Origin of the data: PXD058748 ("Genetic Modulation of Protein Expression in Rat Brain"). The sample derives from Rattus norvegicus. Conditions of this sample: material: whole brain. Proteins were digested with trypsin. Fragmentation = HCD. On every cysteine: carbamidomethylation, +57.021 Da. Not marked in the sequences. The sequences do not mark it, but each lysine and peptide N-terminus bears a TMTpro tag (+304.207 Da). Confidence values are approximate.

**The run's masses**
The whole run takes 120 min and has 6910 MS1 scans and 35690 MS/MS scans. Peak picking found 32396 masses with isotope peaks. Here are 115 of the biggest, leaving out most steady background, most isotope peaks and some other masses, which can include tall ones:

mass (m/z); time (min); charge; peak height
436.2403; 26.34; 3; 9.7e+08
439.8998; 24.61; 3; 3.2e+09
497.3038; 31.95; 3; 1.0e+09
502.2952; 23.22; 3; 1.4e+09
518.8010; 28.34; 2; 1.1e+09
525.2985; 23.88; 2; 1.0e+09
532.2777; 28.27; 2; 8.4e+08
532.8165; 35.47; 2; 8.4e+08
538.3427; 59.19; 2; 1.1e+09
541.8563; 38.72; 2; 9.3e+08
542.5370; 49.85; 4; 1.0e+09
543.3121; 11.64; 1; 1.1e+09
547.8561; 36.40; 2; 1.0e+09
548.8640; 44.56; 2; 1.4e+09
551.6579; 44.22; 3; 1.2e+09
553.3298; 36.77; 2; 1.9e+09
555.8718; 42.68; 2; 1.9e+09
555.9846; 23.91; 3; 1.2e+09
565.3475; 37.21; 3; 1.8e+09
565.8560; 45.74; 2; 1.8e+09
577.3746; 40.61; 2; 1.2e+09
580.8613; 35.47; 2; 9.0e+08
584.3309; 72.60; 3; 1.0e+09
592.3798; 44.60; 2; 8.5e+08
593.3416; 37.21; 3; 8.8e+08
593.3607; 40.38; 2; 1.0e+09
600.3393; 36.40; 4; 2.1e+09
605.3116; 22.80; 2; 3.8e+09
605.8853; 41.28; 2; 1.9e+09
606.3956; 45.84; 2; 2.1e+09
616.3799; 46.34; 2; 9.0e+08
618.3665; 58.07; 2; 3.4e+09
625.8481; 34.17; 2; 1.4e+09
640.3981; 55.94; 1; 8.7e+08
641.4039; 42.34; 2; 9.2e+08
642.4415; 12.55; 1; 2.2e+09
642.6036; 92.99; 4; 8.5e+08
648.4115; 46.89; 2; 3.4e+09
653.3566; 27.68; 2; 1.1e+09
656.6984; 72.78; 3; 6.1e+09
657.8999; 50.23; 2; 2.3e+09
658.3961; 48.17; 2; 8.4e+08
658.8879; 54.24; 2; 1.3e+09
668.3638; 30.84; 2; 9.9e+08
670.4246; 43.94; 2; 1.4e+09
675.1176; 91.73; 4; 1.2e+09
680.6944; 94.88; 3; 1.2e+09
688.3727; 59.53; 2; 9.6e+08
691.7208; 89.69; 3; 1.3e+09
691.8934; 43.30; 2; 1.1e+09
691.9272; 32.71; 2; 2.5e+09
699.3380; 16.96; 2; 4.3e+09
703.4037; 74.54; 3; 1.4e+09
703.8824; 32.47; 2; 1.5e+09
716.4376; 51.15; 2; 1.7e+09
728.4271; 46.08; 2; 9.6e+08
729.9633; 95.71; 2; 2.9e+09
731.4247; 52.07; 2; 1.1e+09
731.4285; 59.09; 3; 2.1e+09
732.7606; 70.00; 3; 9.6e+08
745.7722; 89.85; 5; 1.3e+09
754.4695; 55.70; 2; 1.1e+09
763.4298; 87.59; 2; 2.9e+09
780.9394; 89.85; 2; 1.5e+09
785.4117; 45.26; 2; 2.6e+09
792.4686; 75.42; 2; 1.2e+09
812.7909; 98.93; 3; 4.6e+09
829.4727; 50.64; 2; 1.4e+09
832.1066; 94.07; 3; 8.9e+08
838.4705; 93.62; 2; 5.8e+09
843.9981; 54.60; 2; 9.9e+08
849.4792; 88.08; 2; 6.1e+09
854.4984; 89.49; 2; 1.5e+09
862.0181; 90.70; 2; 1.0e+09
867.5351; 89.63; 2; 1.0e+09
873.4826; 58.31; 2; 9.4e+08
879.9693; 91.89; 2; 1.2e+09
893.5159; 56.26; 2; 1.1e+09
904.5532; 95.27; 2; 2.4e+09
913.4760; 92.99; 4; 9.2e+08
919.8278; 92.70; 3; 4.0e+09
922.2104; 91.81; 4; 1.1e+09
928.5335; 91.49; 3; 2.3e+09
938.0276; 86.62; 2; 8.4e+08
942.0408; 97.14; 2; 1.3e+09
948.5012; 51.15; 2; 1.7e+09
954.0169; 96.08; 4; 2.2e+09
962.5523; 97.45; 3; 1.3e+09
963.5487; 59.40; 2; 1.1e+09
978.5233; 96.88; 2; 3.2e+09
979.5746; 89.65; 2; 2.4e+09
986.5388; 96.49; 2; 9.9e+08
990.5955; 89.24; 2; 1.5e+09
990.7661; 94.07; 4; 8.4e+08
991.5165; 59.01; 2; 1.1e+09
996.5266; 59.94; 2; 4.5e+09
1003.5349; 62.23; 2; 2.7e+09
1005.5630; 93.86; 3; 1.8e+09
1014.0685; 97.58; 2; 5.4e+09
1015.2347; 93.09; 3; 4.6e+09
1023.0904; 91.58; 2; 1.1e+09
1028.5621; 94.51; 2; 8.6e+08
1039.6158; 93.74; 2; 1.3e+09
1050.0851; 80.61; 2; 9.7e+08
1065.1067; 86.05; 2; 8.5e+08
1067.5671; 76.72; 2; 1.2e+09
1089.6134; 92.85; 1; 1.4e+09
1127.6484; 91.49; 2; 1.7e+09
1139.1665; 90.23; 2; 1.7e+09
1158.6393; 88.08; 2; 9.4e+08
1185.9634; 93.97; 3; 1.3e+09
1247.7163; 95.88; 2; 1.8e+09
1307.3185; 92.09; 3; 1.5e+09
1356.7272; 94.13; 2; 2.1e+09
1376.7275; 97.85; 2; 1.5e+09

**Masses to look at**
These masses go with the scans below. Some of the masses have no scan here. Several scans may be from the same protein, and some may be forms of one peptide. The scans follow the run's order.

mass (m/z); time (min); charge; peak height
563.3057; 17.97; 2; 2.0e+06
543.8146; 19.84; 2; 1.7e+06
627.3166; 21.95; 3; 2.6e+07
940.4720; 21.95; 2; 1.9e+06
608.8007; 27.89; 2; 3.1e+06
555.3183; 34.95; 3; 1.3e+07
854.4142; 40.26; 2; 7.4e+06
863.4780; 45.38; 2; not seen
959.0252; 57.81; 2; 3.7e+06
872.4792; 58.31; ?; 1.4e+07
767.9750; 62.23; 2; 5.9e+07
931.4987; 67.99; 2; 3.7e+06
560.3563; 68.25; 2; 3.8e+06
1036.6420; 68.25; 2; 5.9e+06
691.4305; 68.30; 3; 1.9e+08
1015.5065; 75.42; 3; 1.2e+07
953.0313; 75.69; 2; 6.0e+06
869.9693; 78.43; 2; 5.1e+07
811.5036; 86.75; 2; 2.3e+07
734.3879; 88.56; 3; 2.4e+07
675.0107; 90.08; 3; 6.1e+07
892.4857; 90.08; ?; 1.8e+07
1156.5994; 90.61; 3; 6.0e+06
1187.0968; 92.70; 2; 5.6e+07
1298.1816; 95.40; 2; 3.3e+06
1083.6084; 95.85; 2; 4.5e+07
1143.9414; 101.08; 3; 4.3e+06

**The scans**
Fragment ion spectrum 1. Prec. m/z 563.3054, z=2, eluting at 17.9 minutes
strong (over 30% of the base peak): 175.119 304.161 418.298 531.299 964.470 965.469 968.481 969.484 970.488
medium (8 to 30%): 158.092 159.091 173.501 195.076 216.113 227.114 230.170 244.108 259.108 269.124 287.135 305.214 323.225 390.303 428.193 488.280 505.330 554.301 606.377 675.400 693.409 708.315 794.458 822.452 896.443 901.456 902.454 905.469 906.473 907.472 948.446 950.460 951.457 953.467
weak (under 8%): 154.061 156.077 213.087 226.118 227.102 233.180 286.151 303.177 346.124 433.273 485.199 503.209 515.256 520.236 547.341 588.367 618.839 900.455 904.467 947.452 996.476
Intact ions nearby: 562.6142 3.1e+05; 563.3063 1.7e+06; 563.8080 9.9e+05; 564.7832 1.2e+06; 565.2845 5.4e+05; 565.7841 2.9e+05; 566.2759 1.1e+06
Ions assigned: 175.119 y1 +R; 304.161 y2 +E; 520.236 y4 +SE; 708.315 y6 +ST; 418.298 b1 +L; 505.330 b2 +S; 606.377 b3 +T; 693.409 b4 +S; 822.452 b5 +E; 158.092 y1-NH3; 286.151 y2-H2O; 287.135 y2-NH3; 503.209 y4-NH3; 588.367 b3-H2O; 675.400 b4-H2O; 390.303 a1; 794.458 a5; 554.301 prec-H2O++; 346.124 internal-SEE; 305.214 intact tag
Best hit: LSTSEER (99%)
From: E3 ubiquitin-protein ligase HUWE1 (Huwe1, P51593)

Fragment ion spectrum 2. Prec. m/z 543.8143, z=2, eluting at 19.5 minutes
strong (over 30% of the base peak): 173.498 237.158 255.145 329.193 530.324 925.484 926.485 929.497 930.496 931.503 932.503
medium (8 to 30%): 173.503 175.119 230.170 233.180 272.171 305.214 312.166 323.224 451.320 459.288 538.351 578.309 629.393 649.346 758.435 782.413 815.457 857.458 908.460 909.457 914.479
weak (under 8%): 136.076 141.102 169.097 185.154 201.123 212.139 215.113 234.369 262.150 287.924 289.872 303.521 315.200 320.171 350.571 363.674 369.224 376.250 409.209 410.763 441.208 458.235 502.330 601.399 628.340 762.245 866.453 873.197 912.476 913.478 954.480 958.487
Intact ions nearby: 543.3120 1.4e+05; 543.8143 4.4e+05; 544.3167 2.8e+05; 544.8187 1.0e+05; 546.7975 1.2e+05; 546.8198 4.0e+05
Ions assigned: 175.119 y1 +R; 272.171 y2 +P; 329.193 y3 +G; 458.235 y4 +E; 628.340 y6 +AV; 459.288 b2 +PG; 530.324 b3 +A; 629.393 b4 +V; 758.435 b5 +E; 815.457 b6 +G; 255.145 y2-NH3; 312.166 y3-NH3; 441.208 y4-NH3; 502.330 a3; 601.399 a4; 305.214 intact tag
Best hit: PGAVEGPR (98%)
From: Calcium/calmodulin-dependent protein kinase type 1 (Camk1, Q63450)

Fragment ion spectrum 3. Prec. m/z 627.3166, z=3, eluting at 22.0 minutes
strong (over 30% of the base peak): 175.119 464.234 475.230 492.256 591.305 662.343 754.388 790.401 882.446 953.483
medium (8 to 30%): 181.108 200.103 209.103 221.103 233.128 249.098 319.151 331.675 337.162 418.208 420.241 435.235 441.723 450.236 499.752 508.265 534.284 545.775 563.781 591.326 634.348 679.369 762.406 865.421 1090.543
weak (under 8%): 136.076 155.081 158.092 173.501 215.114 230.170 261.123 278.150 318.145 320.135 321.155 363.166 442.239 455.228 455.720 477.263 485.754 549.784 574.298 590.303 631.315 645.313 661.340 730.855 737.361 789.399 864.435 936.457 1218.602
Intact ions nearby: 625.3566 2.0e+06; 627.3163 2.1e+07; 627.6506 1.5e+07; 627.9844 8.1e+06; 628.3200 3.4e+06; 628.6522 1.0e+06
Ions assigned: 175.119 y1 +R; 435.235 y3 +PY; 492.256 y4 +G; 591.326 y5 +V; 754.388 y6 +Y; 882.446 y7 +Q; 441.723 y7++; 953.483 y8 +A; 1090.543 y9 +H; 545.775 y9++; 1218.602 y10 +Q; 730.855 y14++; 420.241 b1 +D; 477.263 b2 +G; 534.284 b3 +G; 591.305 b4 +G; 662.343 b5 +A; 790.401 b6 +Q; 464.234 b7++ +H; 499.752 b8++ +A; 563.781 b9++ +Q; 645.313 b10++ +Y; 158.092 y1-NH3; 321.155 y2-NH3; 418.208 y3-NH3; 475.230 y4-NH3; 574.298 y5-NH3; 737.361 y6-NH3; 865.421 y7-NH3; 936.457 y8-NH3; 455.228 b7-H2O++; 455.720 b7-NH3++; 634.348 a5; 762.406 a6; 155.081 internal-GP; 181.108 internal-HA-CO; 200.103 internal-AQ; 209.103 internal-HA; 233.128 internal-PY-CO; 261.123 internal-PY; 318.145 internal-GPY; 337.162 internal-AQH; 363.166 internal-AQY; 136.076 immonium Y
Best hit: DGGGAQHAQYVGPYR (99%)
From: Serine/threonine-protein kinase BRSK2 (Brsk2, D3ZML2)

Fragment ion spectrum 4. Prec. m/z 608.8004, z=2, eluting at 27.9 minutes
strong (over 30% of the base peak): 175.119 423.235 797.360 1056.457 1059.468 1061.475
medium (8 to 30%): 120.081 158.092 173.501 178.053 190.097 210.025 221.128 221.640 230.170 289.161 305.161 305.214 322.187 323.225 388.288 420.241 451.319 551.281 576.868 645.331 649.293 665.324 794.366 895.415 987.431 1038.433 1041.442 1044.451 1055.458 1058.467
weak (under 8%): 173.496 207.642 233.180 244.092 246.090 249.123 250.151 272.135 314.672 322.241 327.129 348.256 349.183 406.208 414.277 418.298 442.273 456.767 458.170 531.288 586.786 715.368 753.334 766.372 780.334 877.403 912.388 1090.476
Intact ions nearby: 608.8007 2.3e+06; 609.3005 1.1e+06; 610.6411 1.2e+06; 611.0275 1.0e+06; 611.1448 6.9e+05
Ions assigned: 175.119 y1 +R; 322.187 y2 +F; 423.235 y3 +T; 797.360 y6 +MNE; 420.241 b1 +D; 551.281 b2 +M; 665.324 b3 +N; 794.366 b4 +E; 895.415 b5 +T; 158.092 y1-NH3; 305.161 y2-NH3; 406.208 y3-NH3; 649.293 y5-NH3; 780.334 y6-NH3; 877.403 b5-H2O; 766.372 a4; 221.128 internal-TF-CO; 244.092 internal-NE; 246.090 internal-MN; 249.123 internal-TF; 120.081 immonium F; 305.214 intact tag
Best hit: DMNETFR (98%)
From: Cdk5 and Abl enzyme substrate 2 (Cables2, A0A8I6A922)

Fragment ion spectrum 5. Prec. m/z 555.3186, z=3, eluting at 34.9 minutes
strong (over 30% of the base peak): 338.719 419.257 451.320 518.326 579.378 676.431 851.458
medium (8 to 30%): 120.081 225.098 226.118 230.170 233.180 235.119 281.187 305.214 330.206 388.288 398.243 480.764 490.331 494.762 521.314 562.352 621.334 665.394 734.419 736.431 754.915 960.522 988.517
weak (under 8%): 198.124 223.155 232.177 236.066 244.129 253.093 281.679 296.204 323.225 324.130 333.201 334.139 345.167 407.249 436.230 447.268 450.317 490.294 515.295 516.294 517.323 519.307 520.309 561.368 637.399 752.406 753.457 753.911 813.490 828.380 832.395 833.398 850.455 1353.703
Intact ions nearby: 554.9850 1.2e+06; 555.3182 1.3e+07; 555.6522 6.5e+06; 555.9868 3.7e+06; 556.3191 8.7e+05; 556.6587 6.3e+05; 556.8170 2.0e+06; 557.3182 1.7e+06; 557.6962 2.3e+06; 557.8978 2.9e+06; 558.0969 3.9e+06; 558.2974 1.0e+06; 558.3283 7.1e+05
Ions assigned: 451.320 y1 +K; 579.378 y2 +Q; 676.431 y3 +P; 338.719 y3++; 813.490 y4 +H; 407.249 y4++; 419.257 b1 +N; 518.326 b2 +V; 665.394 b3 +F; 736.431 b4 +A; 851.458 b5 +D; 988.517 b6 +H; 494.762 b6++; 561.368 y2-H2O; 562.352 y2-NH3; 281.679 y2-NH3++; 330.206 y3-NH3++; 490.331 a2; 637.399 a3; 960.522 a6; 198.124 internal-PQ-CO; 225.098 internal-DH-CO; 226.118 internal-PQ; 235.119 internal-HP; 253.093 internal-DH; 324.130 internal-ADH; 334.139 internal-FAD; 120.081 immonium F; 305.214 intact tag
Best hit: NVFADHPQK (99%)
From: AMSH-like protease (Stambpl1, M0RA63)

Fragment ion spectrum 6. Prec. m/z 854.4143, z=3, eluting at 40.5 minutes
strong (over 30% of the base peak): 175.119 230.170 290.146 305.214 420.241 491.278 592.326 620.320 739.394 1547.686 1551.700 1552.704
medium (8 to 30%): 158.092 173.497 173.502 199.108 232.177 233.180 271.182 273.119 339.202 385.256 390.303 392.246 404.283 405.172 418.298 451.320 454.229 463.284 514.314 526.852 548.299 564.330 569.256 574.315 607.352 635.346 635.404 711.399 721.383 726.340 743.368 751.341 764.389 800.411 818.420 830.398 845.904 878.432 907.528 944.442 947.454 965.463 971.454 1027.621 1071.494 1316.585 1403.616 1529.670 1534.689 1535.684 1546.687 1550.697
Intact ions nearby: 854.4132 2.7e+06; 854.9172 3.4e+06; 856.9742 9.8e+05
Ions assigned: 175.119 y1 +R; 385.256 y3 +PL; 271.182 y4++ +R; 751.341 y12++; 971.454 y16++; 1071.494 y18++ +AE; 420.241 b1 +D; 491.278 b2 +A; 620.320 b3 +E; 818.420 b5 +PT; 158.092 y1-NH3; 800.411 b5-H2O; 392.246 a1; 463.284 a2; 592.326 a3; 305.214 intact tag
Best hit: DAEPTLEEGEEEEEERPLR (85%)
From: Sosondowah ankyrin repeat domain family member C (Sowahc, A0A8I5ZZT6)

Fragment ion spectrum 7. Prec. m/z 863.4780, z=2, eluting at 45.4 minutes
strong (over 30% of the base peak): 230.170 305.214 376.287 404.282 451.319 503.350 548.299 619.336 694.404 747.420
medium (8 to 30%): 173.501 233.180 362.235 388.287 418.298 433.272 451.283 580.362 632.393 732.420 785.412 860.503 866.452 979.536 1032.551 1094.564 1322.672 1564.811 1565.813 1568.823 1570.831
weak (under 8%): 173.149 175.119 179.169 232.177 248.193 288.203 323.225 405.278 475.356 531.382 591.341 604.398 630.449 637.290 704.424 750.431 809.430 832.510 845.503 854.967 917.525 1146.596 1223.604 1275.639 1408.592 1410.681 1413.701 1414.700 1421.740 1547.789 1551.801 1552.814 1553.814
Ions assigned: 451.319 y1 +K; 580.362 y2 +E; 694.404 y3 +N; 809.430 y4 +D; 866.452 y5 +G; 979.536 y6 +I; 1094.564 y7 +D; 1223.604 y8 +E; 1322.672 y9 +V; 404.282 b1 +V; 503.350 b2 +V; 632.393 b3 +E; 747.420 b4 +D; 860.503 b5 +I; 917.525 b6 +G; 1032.551 b7 +D; 1146.596 b8 +N; 1275.639 b9 +E; 376.287 a1; 475.356 a2; 604.398 a3; 832.510 a5; 854.967 prec-NH3++; 305.214 intact tag
Best hit: VVEDIGDNEK (99%)
From: Annexin (Anxa11, A0ABK0LL21)

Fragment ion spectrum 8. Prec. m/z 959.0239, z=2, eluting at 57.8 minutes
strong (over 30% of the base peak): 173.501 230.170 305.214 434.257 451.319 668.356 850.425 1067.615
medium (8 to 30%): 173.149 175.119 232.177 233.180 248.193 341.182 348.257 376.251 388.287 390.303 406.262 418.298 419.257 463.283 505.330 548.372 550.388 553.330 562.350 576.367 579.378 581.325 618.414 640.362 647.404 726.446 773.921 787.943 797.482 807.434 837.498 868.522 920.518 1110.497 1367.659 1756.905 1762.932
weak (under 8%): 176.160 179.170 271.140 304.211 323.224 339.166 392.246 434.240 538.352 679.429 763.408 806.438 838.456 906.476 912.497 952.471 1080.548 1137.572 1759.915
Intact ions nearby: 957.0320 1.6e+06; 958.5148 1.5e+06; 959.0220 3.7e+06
Ions assigned: 451.319 y1 +K; 550.388 y2 +V; 679.429 y3 +E; 837.498 y5 +GT; 406.262 b1 +T; 463.283 b2 +G; 576.367 b3 +I; 647.404 b4 +A; 807.434 b5 +C; 920.518 b6 +L; 1080.548 b7 +C; 1137.572 b8 +G; 1367.659 b10 +TE; 548.372 a3; 305.214 intact tag
Best hit: TGIACLCGTEVK (99%)
From: Dystrophin-related protein 2 (Drp2, Q9EPA0)

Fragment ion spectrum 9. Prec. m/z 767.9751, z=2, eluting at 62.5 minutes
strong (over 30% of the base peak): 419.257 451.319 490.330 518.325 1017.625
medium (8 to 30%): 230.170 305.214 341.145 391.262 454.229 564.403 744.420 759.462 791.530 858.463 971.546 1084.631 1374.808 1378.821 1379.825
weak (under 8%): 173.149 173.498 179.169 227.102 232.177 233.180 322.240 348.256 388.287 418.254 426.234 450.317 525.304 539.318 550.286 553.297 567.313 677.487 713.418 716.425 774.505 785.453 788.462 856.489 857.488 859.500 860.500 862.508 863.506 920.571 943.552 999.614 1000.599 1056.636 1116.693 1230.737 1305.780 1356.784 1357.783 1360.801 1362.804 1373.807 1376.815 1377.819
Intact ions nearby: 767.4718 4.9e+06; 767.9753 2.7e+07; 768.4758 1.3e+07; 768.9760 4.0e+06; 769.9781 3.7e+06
Ions assigned: 451.319 y1 +K; 564.403 y2 +L; 677.487 y3 +L; 791.530 y4 +N; 920.571 y5 +E; 1017.625 y6 +P; 1116.693 y7 +V; 419.257 b1 +N; 518.325 b2 +V; 744.420 b4 +PE; 858.463 b5 +N; 971.546 b6 +L; 1084.631 b7 +L; 774.505 y4-NH3; 999.614 y6-H2O; 1000.599 y6-NH3; 391.262 a1; 490.330 a2; 716.425 a4; 943.552 a6; 1056.636 a7; 759.462 prec-NH3++; 227.102 internal-PE; 341.145 internal-PEN; 454.229 internal-PENL; 567.313 internal-PENLL; 305.214 intact tag
Best hit: NVPENLLK (99%)
From: Aminoacyl tRNA synthase complex-interacting multifunctional protein 2 (Aimp2, Q32PX2)

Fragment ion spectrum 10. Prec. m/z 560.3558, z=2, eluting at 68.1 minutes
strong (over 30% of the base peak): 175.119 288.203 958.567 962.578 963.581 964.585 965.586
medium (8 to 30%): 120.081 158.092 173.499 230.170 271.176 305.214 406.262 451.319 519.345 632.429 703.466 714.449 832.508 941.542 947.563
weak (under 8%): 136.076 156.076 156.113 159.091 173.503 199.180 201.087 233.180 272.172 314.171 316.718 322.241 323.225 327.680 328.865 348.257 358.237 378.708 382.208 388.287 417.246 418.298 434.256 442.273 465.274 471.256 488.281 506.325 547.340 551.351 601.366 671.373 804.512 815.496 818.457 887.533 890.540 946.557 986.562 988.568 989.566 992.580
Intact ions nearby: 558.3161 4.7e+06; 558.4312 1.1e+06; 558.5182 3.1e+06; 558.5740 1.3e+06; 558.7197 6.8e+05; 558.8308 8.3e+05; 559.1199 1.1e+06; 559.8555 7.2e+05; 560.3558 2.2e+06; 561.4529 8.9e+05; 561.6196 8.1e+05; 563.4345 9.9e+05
Ions assigned: 175.119 y1 +R; 288.203 y2 +L; 417.246 y3 +E; 488.281 y4 +A; 601.366 y5 +L; 714.449 y6 +L; 406.262 b1 +T; 519.345 b2 +L; 632.429 b3 +L; 703.466 b4 +A; 832.508 b5 +E; 158.092 y1-NH3; 271.176 y2-NH3; 471.256 y4-NH3; 804.512 a5; 551.351 prec-H2O++; 201.087 internal-AE; 314.171 internal-LAE; 305.214 intact tag
Best hit: TLLAELR (99%)
From: E3 ubiquitin-protein ligase HUWE1 (Huwe1, P51593) (or a close relative)

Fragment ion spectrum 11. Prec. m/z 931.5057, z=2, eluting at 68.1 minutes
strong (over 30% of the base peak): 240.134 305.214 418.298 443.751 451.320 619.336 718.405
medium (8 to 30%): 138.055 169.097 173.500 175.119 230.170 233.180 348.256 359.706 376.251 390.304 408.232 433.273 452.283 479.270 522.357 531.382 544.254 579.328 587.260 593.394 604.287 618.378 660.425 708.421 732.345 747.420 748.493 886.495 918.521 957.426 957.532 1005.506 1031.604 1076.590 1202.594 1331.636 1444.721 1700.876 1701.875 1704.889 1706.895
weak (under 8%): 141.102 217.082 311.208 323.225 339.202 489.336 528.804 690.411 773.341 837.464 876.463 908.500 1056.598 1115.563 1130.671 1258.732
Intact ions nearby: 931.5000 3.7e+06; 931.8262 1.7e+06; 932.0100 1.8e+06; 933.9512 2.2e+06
Ions assigned: 175.119 y1 +R; 604.287 y6; 732.345 y7 +Q; 1115.563 y12; 1202.594 y13 +S; 1331.636 y14 +E; 1444.721 y15 +L; 418.298 b1 +L; 531.382 b2 +L; 660.425 b3 +E; 918.521 b7; 1031.604 b8 +L; 1130.671 b9 +V; 1258.732 b10 +Q; 587.260 y6-NH3; 390.304 a1; 305.214 intact tag
Best hit: LLESGGGLVQPGGSMR (99%)
From: RCG21092 (rCG_21092, A6KDI1)

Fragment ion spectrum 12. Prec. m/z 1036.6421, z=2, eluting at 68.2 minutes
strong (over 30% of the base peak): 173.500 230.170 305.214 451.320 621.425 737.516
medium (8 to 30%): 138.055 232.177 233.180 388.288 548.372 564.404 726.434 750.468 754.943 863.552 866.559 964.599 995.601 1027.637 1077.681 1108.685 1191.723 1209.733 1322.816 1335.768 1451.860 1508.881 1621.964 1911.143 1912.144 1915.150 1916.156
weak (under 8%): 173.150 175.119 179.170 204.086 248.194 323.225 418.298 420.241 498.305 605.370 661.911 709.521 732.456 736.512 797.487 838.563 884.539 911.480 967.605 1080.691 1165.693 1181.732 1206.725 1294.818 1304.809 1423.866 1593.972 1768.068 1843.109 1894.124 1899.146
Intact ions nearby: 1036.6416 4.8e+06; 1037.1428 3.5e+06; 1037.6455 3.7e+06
Ions assigned: 451.320 y1 +K; 564.404 y2 +I; 621.425 y3 +G; 750.468 y4 +E; 863.552 y5 +L; 964.599 y6 +T; 1077.681 y7 +L; 1206.725 y8 +E; 1335.768 y9 +E; 737.516 b1 +K; 866.559 b2 +E; 995.601 b3 +E; 1108.685 b4 +L; 1209.733 b5 +T; 605.370 b5++; 1322.816 b6 +L; 661.911 b6++; 1451.860 b7 +E; 726.434 b7++; 1508.881 b8 +G; 754.943 b8++; 1621.964 b9 +I; 732.456 y4-H2O; 1191.723 b5-H2O; 1304.809 b6-H2O; 709.521 a1; 838.563 a2; 967.605 a3; 1080.691 a4; 1181.732 a5; 1294.818 a6; 1423.866 a7; 1593.972 a9; 1027.637 prec-H2O++; 305.214 intact tag
Best hit: KEELTLEGIK (99%)
From: Eukaryotic initiation factor 4A-II (Eif4a2, Q5RKI1)

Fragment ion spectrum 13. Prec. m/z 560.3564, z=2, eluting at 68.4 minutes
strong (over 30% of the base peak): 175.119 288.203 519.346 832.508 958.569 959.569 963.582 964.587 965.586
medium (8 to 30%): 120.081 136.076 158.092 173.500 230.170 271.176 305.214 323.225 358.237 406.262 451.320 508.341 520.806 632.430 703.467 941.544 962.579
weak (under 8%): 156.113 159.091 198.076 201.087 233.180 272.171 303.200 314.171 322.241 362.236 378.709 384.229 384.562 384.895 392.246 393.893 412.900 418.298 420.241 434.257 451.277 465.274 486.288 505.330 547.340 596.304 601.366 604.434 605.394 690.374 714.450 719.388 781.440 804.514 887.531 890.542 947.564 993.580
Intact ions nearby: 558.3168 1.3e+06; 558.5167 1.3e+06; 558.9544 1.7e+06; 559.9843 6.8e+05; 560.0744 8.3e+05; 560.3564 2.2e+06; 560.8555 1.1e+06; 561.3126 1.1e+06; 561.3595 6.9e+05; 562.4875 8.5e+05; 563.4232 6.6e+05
The same precursor as scan 10 and at about the same time. Recurring here: scan 10's b2, b3, b4, b5, y1, y2, y5 and y6.
Ions assigned: 175.119 y1 +R; 288.203 y2 +L; 601.366 y5 +LAE; 714.450 y6 +L; 406.262 b1 +T; 519.346 b2 +L; 632.430 b3 +L; 703.467 b4 +A; 832.508 b5 +E; 158.092 y1-NH3; 271.176 y2-NH3; 604.434 a3; 804.514 a5; 314.171 internal-LAE; 305.214 intact tag
Best hit: TLLAELR (98%)
From: E3 ubiquitin-protein ligase HUWE1 (Huwe1, P51593) (or a close relative)

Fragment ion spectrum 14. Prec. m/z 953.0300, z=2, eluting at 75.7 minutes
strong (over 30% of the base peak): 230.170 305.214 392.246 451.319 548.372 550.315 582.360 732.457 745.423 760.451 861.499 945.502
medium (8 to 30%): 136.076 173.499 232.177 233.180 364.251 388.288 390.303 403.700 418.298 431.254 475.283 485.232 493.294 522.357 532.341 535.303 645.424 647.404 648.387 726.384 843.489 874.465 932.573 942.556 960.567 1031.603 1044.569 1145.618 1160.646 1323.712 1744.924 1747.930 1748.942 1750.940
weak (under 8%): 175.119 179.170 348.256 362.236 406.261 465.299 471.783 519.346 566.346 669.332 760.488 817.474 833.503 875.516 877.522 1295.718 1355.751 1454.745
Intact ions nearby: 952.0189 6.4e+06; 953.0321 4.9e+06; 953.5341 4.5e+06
Ions assigned: 451.319 y1 +K; 582.360 y2 +M; 745.423 y3 +Y; 874.465 y4 +E; 945.502 y5 +A; 1044.569 y6 +V; 1145.618 y7 +T; 1355.751 y9 +PI; 392.246 b1 +S; 493.294 b2 +T; 550.315 b3 +G; 760.451 b5 +PI; 861.499 b6 +T; 960.567 b7 +V; 1031.603 b8 +A; 1160.646 b9 +E; 1323.712 b10 +Y; 1454.745 b11 +M; 475.283 b2-H2O; 843.489 b6-H2O; 942.556 b7-H2O; 364.251 a1; 465.299 a2; 732.457 a5; 833.503 a6; 932.573 a7; 1295.718 a10; 136.076 immonium Y; 305.214 intact tag
Best hit: STGPITVAEYMK (90%)
From: Protein arginine methyltransferase NDUFAF7, mitochondrial (Ndufaf7, Q5XI79)

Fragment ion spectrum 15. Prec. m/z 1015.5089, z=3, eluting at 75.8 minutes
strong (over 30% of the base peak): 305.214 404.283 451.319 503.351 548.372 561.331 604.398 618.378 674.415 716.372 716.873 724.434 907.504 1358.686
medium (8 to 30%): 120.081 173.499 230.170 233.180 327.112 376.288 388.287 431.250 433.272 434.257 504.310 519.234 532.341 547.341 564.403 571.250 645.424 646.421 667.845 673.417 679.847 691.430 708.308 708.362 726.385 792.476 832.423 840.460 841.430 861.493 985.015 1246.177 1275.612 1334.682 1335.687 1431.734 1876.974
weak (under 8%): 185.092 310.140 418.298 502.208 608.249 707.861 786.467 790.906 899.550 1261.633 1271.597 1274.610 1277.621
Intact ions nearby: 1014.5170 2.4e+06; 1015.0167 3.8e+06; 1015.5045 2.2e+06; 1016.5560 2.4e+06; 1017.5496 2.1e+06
Ions assigned: 451.319 y1 +K; 564.403 y2 +L; 724.434 y3 +C; 861.493 y4 +H; 431.250 y4++; 1334.682 y8; 667.845 y8++; 1431.734 y9 +P; 716.372 y9++; 404.283 b1 +V; 503.351 b2 +V; 604.398 b3 +T; 691.430 b4 +S; 792.476 b5 +T; 907.504 b6 +D; 707.861 y9-NH3++; 673.417 b4-H2O; 376.288 a1; 185.092 internal-PS; 310.140 internal-PPD; 571.250 internal-PPDFN; 708.308 internal-PPDFNH; 120.081 immonium F; 305.214 intact tag; 708.362 y9-NH3++ iso1; 716.873 y9++ iso1; 1335.687 y8 iso1
Best hit: VVTSTDPSCSGFAPPDFNHCLK (99%)
From: Solute carrier family 22 member 17 (Slc22a17, Q9P290)

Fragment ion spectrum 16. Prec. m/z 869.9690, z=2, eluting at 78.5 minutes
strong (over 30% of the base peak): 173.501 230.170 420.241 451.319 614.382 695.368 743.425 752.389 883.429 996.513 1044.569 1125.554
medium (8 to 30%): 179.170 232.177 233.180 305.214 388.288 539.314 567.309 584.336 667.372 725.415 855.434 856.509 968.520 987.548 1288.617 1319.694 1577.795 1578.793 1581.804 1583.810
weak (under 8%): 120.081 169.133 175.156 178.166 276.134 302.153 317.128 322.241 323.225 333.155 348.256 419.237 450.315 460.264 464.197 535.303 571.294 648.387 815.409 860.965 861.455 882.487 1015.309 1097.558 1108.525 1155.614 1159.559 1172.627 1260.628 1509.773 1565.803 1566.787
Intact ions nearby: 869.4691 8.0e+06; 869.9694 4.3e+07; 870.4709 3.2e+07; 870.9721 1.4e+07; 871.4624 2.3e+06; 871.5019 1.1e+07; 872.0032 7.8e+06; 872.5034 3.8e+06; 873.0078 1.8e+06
Ions assigned: 451.319 y1 +K; 614.382 y2 +Y; 743.425 y3 +E; 856.509 y4 +L; 987.548 y5 +M; 1044.569 y6 +G; 1172.627 y7 +Q; 1319.694 y8 +F; 420.241 b1 +D; 567.309 b2 +F; 695.368 b3 +Q; 752.389 b4 +G; 883.429 b5 +M; 996.513 b6 +L; 1125.554 b7 +E; 1288.617 b8 +Y; 725.415 y3-H2O; 1108.525 b7-NH3; 539.314 a2; 667.372 a3; 855.434 a5; 968.520 a6; 1097.558 a7; 1260.628 a8; 860.965 prec-H2O++; 861.455 prec-NH3++; 276.134 internal-FQ; 302.153 internal-GML; 317.128 internal-QGM; 333.155 internal-FQG; 464.197 internal-FQGM; 120.081 immonium F; 305.214 intact tag
Best hit: DFQGMLEYK (99%)
From: Unconventional myosin-Va (Myo5a, Q9QYF3)

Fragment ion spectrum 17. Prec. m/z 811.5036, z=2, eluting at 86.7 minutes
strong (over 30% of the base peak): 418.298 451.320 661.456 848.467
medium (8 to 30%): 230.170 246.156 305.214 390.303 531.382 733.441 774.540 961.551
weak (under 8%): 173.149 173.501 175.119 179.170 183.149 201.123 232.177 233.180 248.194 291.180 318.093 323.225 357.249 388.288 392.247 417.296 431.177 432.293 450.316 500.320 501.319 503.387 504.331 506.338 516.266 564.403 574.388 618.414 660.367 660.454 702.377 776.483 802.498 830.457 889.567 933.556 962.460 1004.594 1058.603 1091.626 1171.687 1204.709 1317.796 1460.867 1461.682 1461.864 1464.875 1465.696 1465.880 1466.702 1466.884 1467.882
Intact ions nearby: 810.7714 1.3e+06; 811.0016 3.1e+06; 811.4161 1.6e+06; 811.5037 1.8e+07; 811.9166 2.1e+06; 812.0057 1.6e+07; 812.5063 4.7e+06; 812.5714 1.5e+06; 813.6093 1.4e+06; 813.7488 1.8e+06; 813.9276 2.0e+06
Ions assigned: 451.320 y1 +K; 564.403 y2 +I; 661.456 y3 +P; 774.540 y4 +I; 889.567 y5 +D; 1004.594 y6 +D; 1091.626 y7 +S; 1204.709 y8 +L; 418.298 b1 +I; 531.382 b2 +L; 618.414 b3 +S; 733.441 b4 +D; 848.467 b5 +D; 961.551 b6 +I; 1058.603 b7 +P; 1171.687 b8 +I; 830.457 b5-H2O; 390.303 a1; 503.387 a2; 933.556 a6; 802.498 prec-H2O++; 201.123 internal-LS; 318.093 internal-SDD; 431.177 internal-LSDD; 305.214 intact tag
Best hit: ILSDDIPIK (99%)
From: UV excision repair protein RAD23 (Rad23a, A6IY71)

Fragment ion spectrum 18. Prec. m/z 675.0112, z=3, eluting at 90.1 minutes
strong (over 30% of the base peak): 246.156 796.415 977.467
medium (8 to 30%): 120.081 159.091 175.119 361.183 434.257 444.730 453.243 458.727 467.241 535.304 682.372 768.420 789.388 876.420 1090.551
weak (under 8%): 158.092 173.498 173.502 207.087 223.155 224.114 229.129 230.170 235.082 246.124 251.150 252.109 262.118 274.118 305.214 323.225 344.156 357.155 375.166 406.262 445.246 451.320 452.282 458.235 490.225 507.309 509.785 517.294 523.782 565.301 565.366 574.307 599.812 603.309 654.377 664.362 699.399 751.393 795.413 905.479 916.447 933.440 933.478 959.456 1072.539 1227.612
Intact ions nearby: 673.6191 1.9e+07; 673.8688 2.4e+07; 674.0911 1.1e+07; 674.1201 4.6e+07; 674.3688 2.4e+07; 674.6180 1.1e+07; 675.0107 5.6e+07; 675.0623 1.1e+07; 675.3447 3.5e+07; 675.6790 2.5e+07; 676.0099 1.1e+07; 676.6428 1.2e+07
Ions assigned: 175.119 y1 +R; 246.156 y2 +A; 361.183 y3 +D; 490.225 y4 +E; 603.309 y5 +L; 789.388 y6 +W; 876.420 y7 +S; 977.467 y8 +T; 1090.551 y9 +L; 1227.612 y10 +H; 434.257 b1 +E; 535.304 b2 +T; 682.372 b3 +F; 796.415 b4 +N; 933.478 b5 +H; 467.241 b5++; 523.782 b6++ +L; 574.307 b7++ +T; 158.092 y1-NH3; 229.129 y2-NH3; 344.156 y3-NH3; 959.456 y8-H2O; 1072.539 y9-H2O; 517.294 b2-H2O; 664.362 b3-H2O; 916.447 b5-NH3; 458.235 b5-H2O++; 458.727 b5-NH3++; 565.301 b7-H2O++; 406.262 a1; 507.309 a2; 654.377 a3; 768.420 a4; 905.479 a5; 223.155 internal-HL-CO; 224.114 internal-NH-CO; 246.124 internal-SW-CO; 251.150 internal-HL; 252.109 internal-NH; 262.118 internal-FN; 274.118 internal-SW; 357.155 internal-TSW-H2O; 375.166 internal-TSW; 120.081 immonium F; 159.091 immonium W; 305.214 intact tag
Best hit: ETFNHLTSWLEDAR (99%)
From: RAB2B, member RAS oncogene family (Rab2b, A0A8I6G3N4)

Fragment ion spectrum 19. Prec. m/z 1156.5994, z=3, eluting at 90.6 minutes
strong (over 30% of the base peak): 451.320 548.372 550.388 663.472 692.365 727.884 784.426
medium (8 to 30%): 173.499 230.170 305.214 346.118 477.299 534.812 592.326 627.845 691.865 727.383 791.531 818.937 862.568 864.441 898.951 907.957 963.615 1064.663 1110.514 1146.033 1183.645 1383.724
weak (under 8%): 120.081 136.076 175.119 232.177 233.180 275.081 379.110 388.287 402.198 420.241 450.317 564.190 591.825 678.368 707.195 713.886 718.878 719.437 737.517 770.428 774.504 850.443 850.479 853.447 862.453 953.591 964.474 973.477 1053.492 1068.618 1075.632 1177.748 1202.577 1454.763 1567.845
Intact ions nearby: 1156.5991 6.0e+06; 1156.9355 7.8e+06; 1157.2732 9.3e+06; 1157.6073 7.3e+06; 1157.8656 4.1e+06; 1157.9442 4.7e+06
Ions assigned: 451.320 y1 +K; 550.388 y2 +V; 663.472 y3 +I; 791.531 y4 +Q; 862.568 y5 +A; 963.615 y6 +T; 1064.663 y7 +T; 1177.748 y8 +L; 737.517 b1 +K; 953.591 b3 +TD; 477.299 b3++; 1068.618 b4 +D; 534.812 b4++; 1183.645 b5 +D; 592.326 b5++; 627.845 b6++ +A; 1383.724 b7 +E; 692.365 b7++; 1454.763 b8 +A; 727.884 b8++; 1567.845 b9 +I; 784.426 b9++; 864.441 b10++ +C; 907.957 b11++ +S; 973.477 b12++ +M; 1053.492 b13++ +C; 1110.514 b14++ +N; 1146.033 b15++ +A; 1202.577 b16++ +L; 774.504 y4-NH3; 818.937 y12-NH3++; 862.453 y13-NH3++; 718.878 b8-H2O++; 898.951 b11-H2O++; 964.474 b12-H2O++; 275.081 internal-CN; 346.118 internal-CNA; 379.110 internal-CSM; 402.198 internal-TTAQ; 305.214 intact tag
Best hit: KTDDDAEAICSMCNALTTAQIVK (99%)
From: Unconventional myosin-Va (Myo5a, Q9QYF3)

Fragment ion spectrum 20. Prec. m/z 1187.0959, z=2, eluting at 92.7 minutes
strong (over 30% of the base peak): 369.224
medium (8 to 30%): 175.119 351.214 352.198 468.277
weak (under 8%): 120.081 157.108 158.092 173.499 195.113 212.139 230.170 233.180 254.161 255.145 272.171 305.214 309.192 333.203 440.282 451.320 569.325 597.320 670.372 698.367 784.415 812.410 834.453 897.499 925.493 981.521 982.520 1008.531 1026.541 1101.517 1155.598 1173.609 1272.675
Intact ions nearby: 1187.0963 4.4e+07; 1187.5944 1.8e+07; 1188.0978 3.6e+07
Ions assigned: 175.119 y1 +R; 272.171 y2 +P; 369.224 y3 +P; 1101.517 y10; 468.277 b1 +Y; 597.320 b2 +E; 698.367 b3 +T; 812.410 b4 +N; 925.493 b5 +L; 1026.541 b6 +T; 1173.609 b7 +F; 1272.675 b8 +V; 157.108 y1-H2O; 158.092 y1-NH3; 254.161 y2-H2O; 255.145 y2-NH3; 351.214 y3-H2O; 352.198 y3-NH3; 1008.531 b6-H2O; 1155.598 b7-H2O; 440.282 a1; 569.325 a2; 670.372 a3; 784.415 a4; 897.499 a5; 195.113 internal-PP; 120.081 immonium F; 305.214 intact tag
Best hit: YETNLTFVGCVGMLDPPR (99%)
From: Sarcoplasmic/endoplasmic reticulum calcium ATPase 2 (Atp2a2, P11507)

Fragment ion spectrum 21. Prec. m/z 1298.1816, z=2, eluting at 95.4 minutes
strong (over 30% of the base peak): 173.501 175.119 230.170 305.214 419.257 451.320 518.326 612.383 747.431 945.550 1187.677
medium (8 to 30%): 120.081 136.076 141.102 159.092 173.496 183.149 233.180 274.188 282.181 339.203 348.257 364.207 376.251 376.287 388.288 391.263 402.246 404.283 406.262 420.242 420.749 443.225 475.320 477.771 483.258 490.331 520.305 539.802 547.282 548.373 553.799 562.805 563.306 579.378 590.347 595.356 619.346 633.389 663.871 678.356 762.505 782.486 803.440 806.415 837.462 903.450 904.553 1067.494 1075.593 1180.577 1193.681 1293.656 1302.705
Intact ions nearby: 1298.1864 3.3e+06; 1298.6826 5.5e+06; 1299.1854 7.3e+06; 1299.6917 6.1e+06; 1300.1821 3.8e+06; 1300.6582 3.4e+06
Ions assigned: 175.119 y1 +R; 274.188 y2 +V; 402.246 y3 +Q; 612.383 y5 +PI; 782.486 y7 +GL; 945.550 y8 +Y; 1187.677 y10 +LE; 1302.705 y11 +D; 419.257 b1 +N; 518.326 b2 +V; 678.356 b3 +C; 806.415 b4 +Q; 1067.494 b6 +TC; 1180.577 b7 +L; 1293.656 b8 +L; 595.356 y5-NH3; 391.263 a1; 490.331 a2; 339.203 internal-PIQ; 136.076 immonium Y; 305.214 intact tag
Best hit: NVCQTCLLDLEYGLPIQVR (99%)
From: Pre-mRNA-splicing factor RBM22 (Rbm22, Q4V7D7)

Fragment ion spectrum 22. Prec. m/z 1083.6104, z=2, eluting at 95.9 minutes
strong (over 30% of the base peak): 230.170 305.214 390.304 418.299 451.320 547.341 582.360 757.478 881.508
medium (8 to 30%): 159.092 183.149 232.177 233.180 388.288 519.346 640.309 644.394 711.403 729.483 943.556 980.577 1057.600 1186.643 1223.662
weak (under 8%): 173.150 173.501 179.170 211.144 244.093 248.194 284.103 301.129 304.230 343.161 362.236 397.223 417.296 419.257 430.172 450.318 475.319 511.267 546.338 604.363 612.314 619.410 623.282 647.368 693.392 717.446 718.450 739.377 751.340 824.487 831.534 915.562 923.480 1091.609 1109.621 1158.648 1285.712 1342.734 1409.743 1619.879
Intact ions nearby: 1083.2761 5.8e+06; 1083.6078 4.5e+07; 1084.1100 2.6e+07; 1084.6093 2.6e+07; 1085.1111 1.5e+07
Ions assigned: 451.320 y1 +K; 582.360 y2 +M; 711.403 y3 +E; 824.487 y4 +L; 881.508 y5 +G; 980.577 y6 +V; 1109.621 y7 +E; 1223.662 y8 +N; 1409.743 y9 +W; 1619.879 y11 +PI; 418.299 b1 +L; 547.341 b2 +E; 644.394 b3 +P; 757.478 b4 +I; 943.556 b5 +W; 1057.600 b6 +N; 1186.643 b7 +E; 1285.712 b8 +V; 1342.734 b9 +G; 693.392 y3-H2O; 1091.609 y7-H2O; 390.304 a1; 519.346 a2; 729.483 a4; 915.562 a5; 1158.648 a7; 183.149 internal-PI-CO; 211.144 internal-PI; 244.093 internal-NE; 301.129 internal-WN; 343.161 internal-NEV; 397.223 internal-PIW; 430.172 internal-WNE; 511.267 internal-PIWN; 640.309 internal-PIWNE; 739.377 internal-PIWNEV; 159.092 immonium W; 305.214 intact tag
Best hit: LEPIWNEVGLEMK (99%)
From: Protein disulfide-isomerase TMX3 (Tmx3, M0R402)

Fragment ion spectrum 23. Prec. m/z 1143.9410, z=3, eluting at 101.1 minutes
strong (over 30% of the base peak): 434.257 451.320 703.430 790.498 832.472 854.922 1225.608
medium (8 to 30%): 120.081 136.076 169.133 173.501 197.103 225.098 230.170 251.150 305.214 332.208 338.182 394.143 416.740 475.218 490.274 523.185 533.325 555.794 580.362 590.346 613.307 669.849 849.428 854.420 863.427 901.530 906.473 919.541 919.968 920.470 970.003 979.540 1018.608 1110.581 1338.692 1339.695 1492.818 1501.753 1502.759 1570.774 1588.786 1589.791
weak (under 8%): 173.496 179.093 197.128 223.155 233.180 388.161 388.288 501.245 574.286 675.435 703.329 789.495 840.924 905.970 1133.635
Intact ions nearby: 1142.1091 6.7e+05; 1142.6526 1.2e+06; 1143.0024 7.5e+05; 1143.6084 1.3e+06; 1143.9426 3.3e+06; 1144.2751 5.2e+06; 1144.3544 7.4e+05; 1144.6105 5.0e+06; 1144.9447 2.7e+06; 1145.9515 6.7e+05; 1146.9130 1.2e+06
Ions assigned: 451.320 y1 +K; 580.362 y2 +E; 790.498 y4 +PL; 919.541 y5 +E; 1018.608 y6 +V; 1133.635 y7 +D; 1492.818 y10 +PVY; 434.257 b1 +E; 533.325 b2 +V; 590.346 b3 +G; 703.430 b4 +I; 832.472 b5 +E; 979.540 b6 +F; 1110.581 b7 +M; 1225.608 b8 +D; 1338.692 b9 +L; 1501.753 b10 +Y; 1588.786 b11 +S; 863.427 b12++ +H; 919.968 b13++ +L; 675.435 y3-H2O; 901.530 y5-H2O; 1570.774 b11-H2O; 854.420 b12-H2O++; 169.133 internal-VP-CO; 197.103 internal-SH-CO; 197.128 internal-VP; 223.155 internal-HL-CO; 225.098 internal-SH; 251.150 internal-HL; 338.182 internal-SHL; 388.161 internal-YSH; 394.143 internal-FMD; 475.218 internal-PVYD; 501.245 internal-LYSH; 523.185 internal-EFMD; 574.286 internal-PVYDV; 703.329 internal-PVYDVE; 120.081 immonium F; 136.076 immonium Y; 305.214 intact tag; 920.470 b13++ iso1; 1339.695 b9 iso1; 1502.759 b10 iso1; 1589.791 b11 iso1
Best hit: EVGIEFMDLYSHLVPVYDVEPLEK (99%)
From: Pre-mRNA-processing-splicing factor 8 (Prpf8, G3V6H2)

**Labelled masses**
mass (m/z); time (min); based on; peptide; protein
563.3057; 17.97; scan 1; LSTSEER; Huwe1
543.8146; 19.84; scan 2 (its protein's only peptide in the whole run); PGAVEGPR; Camk1 (rests on one peptide)
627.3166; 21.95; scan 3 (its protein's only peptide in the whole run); DGGGAQHAQYVGPYR; Brsk2 (rests on one peptide)
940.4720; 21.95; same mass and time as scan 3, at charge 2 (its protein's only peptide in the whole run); DGGGAQHAQYVGPYR; Brsk2 (rests on one peptide)
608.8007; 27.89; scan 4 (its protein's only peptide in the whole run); DMNETFR; Cables2 (rests on one peptide)
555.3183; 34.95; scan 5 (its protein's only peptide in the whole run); NVFADHPQK; Stambpl1 (rests on one peptide)
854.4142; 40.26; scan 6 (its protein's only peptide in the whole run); DAEPTLEEGEEEEEERPLR; Sowahc (rests on one peptide)
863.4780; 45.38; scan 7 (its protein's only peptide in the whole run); VVEDIGDNEK; Anxa11 (rests on one peptide)
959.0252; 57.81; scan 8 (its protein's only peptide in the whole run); TGIACLCGTEVK; Drp2 (rests on one peptide)
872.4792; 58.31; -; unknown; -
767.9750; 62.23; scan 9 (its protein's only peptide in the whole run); NVPENLLK; Aimp2 (rests on one peptide)
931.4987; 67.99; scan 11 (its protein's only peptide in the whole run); LLESGGGLVQPGGSMR; RCG21092 (A6KDI1) (rests on one peptide)
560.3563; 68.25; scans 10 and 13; TLLAELR; Huwe1 (or a close relative)
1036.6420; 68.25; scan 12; KEELTLEGIK; Eif4a2
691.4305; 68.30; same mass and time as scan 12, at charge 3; KEELTLEGIK; Eif4a2
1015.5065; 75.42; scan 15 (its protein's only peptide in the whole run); VVTSTDPSCSGFAPPDFNHCLK; Slc22a17 (rests on one peptide)
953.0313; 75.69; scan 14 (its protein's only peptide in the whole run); STGPITVAEYMK; Ndufaf7 (rests on one peptide)
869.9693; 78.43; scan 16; DFQGMLEYK; Myo5a
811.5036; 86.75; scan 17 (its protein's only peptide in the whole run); ILSDDIPIK; Rad23a (rests on one peptide)
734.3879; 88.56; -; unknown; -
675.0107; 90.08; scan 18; ETFNHLTSWLEDAR; Rab2b
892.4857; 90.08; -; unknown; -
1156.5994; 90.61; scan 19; KTDDDAEAICSMCNALTTAQIVK; Myo5a
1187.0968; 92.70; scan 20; YETNLTFVGCVGMLDPPR; Atp2a2
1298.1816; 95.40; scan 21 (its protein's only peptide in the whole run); NVCQTCLLDLEYGLPIQVR; Rbm22 (rests on one peptide)
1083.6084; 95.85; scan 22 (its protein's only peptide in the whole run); LEPIWNEVGLEMK; Tmx3 (rests on one peptide)
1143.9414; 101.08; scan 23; EVGIEFMDLYSHLVPVYDVEPLEK; Prpf8

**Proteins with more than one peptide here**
- Scans 1, 10 and 13: 2 peptides of E3 ubiquitin-protein ligase HUWE1 (Huwe1, P51593). These scans cover residues 3322-3328 and 3718-3724 of its 4454 residues. 1 of the peptides could also come from a close relative.
- Scans 16 and 19: 2 peptides of Unconventional myosin-Va (Myo5a, Q9QYF3). These scans cover residues 1445-1453 and 1732-1754 of its 1828 residues.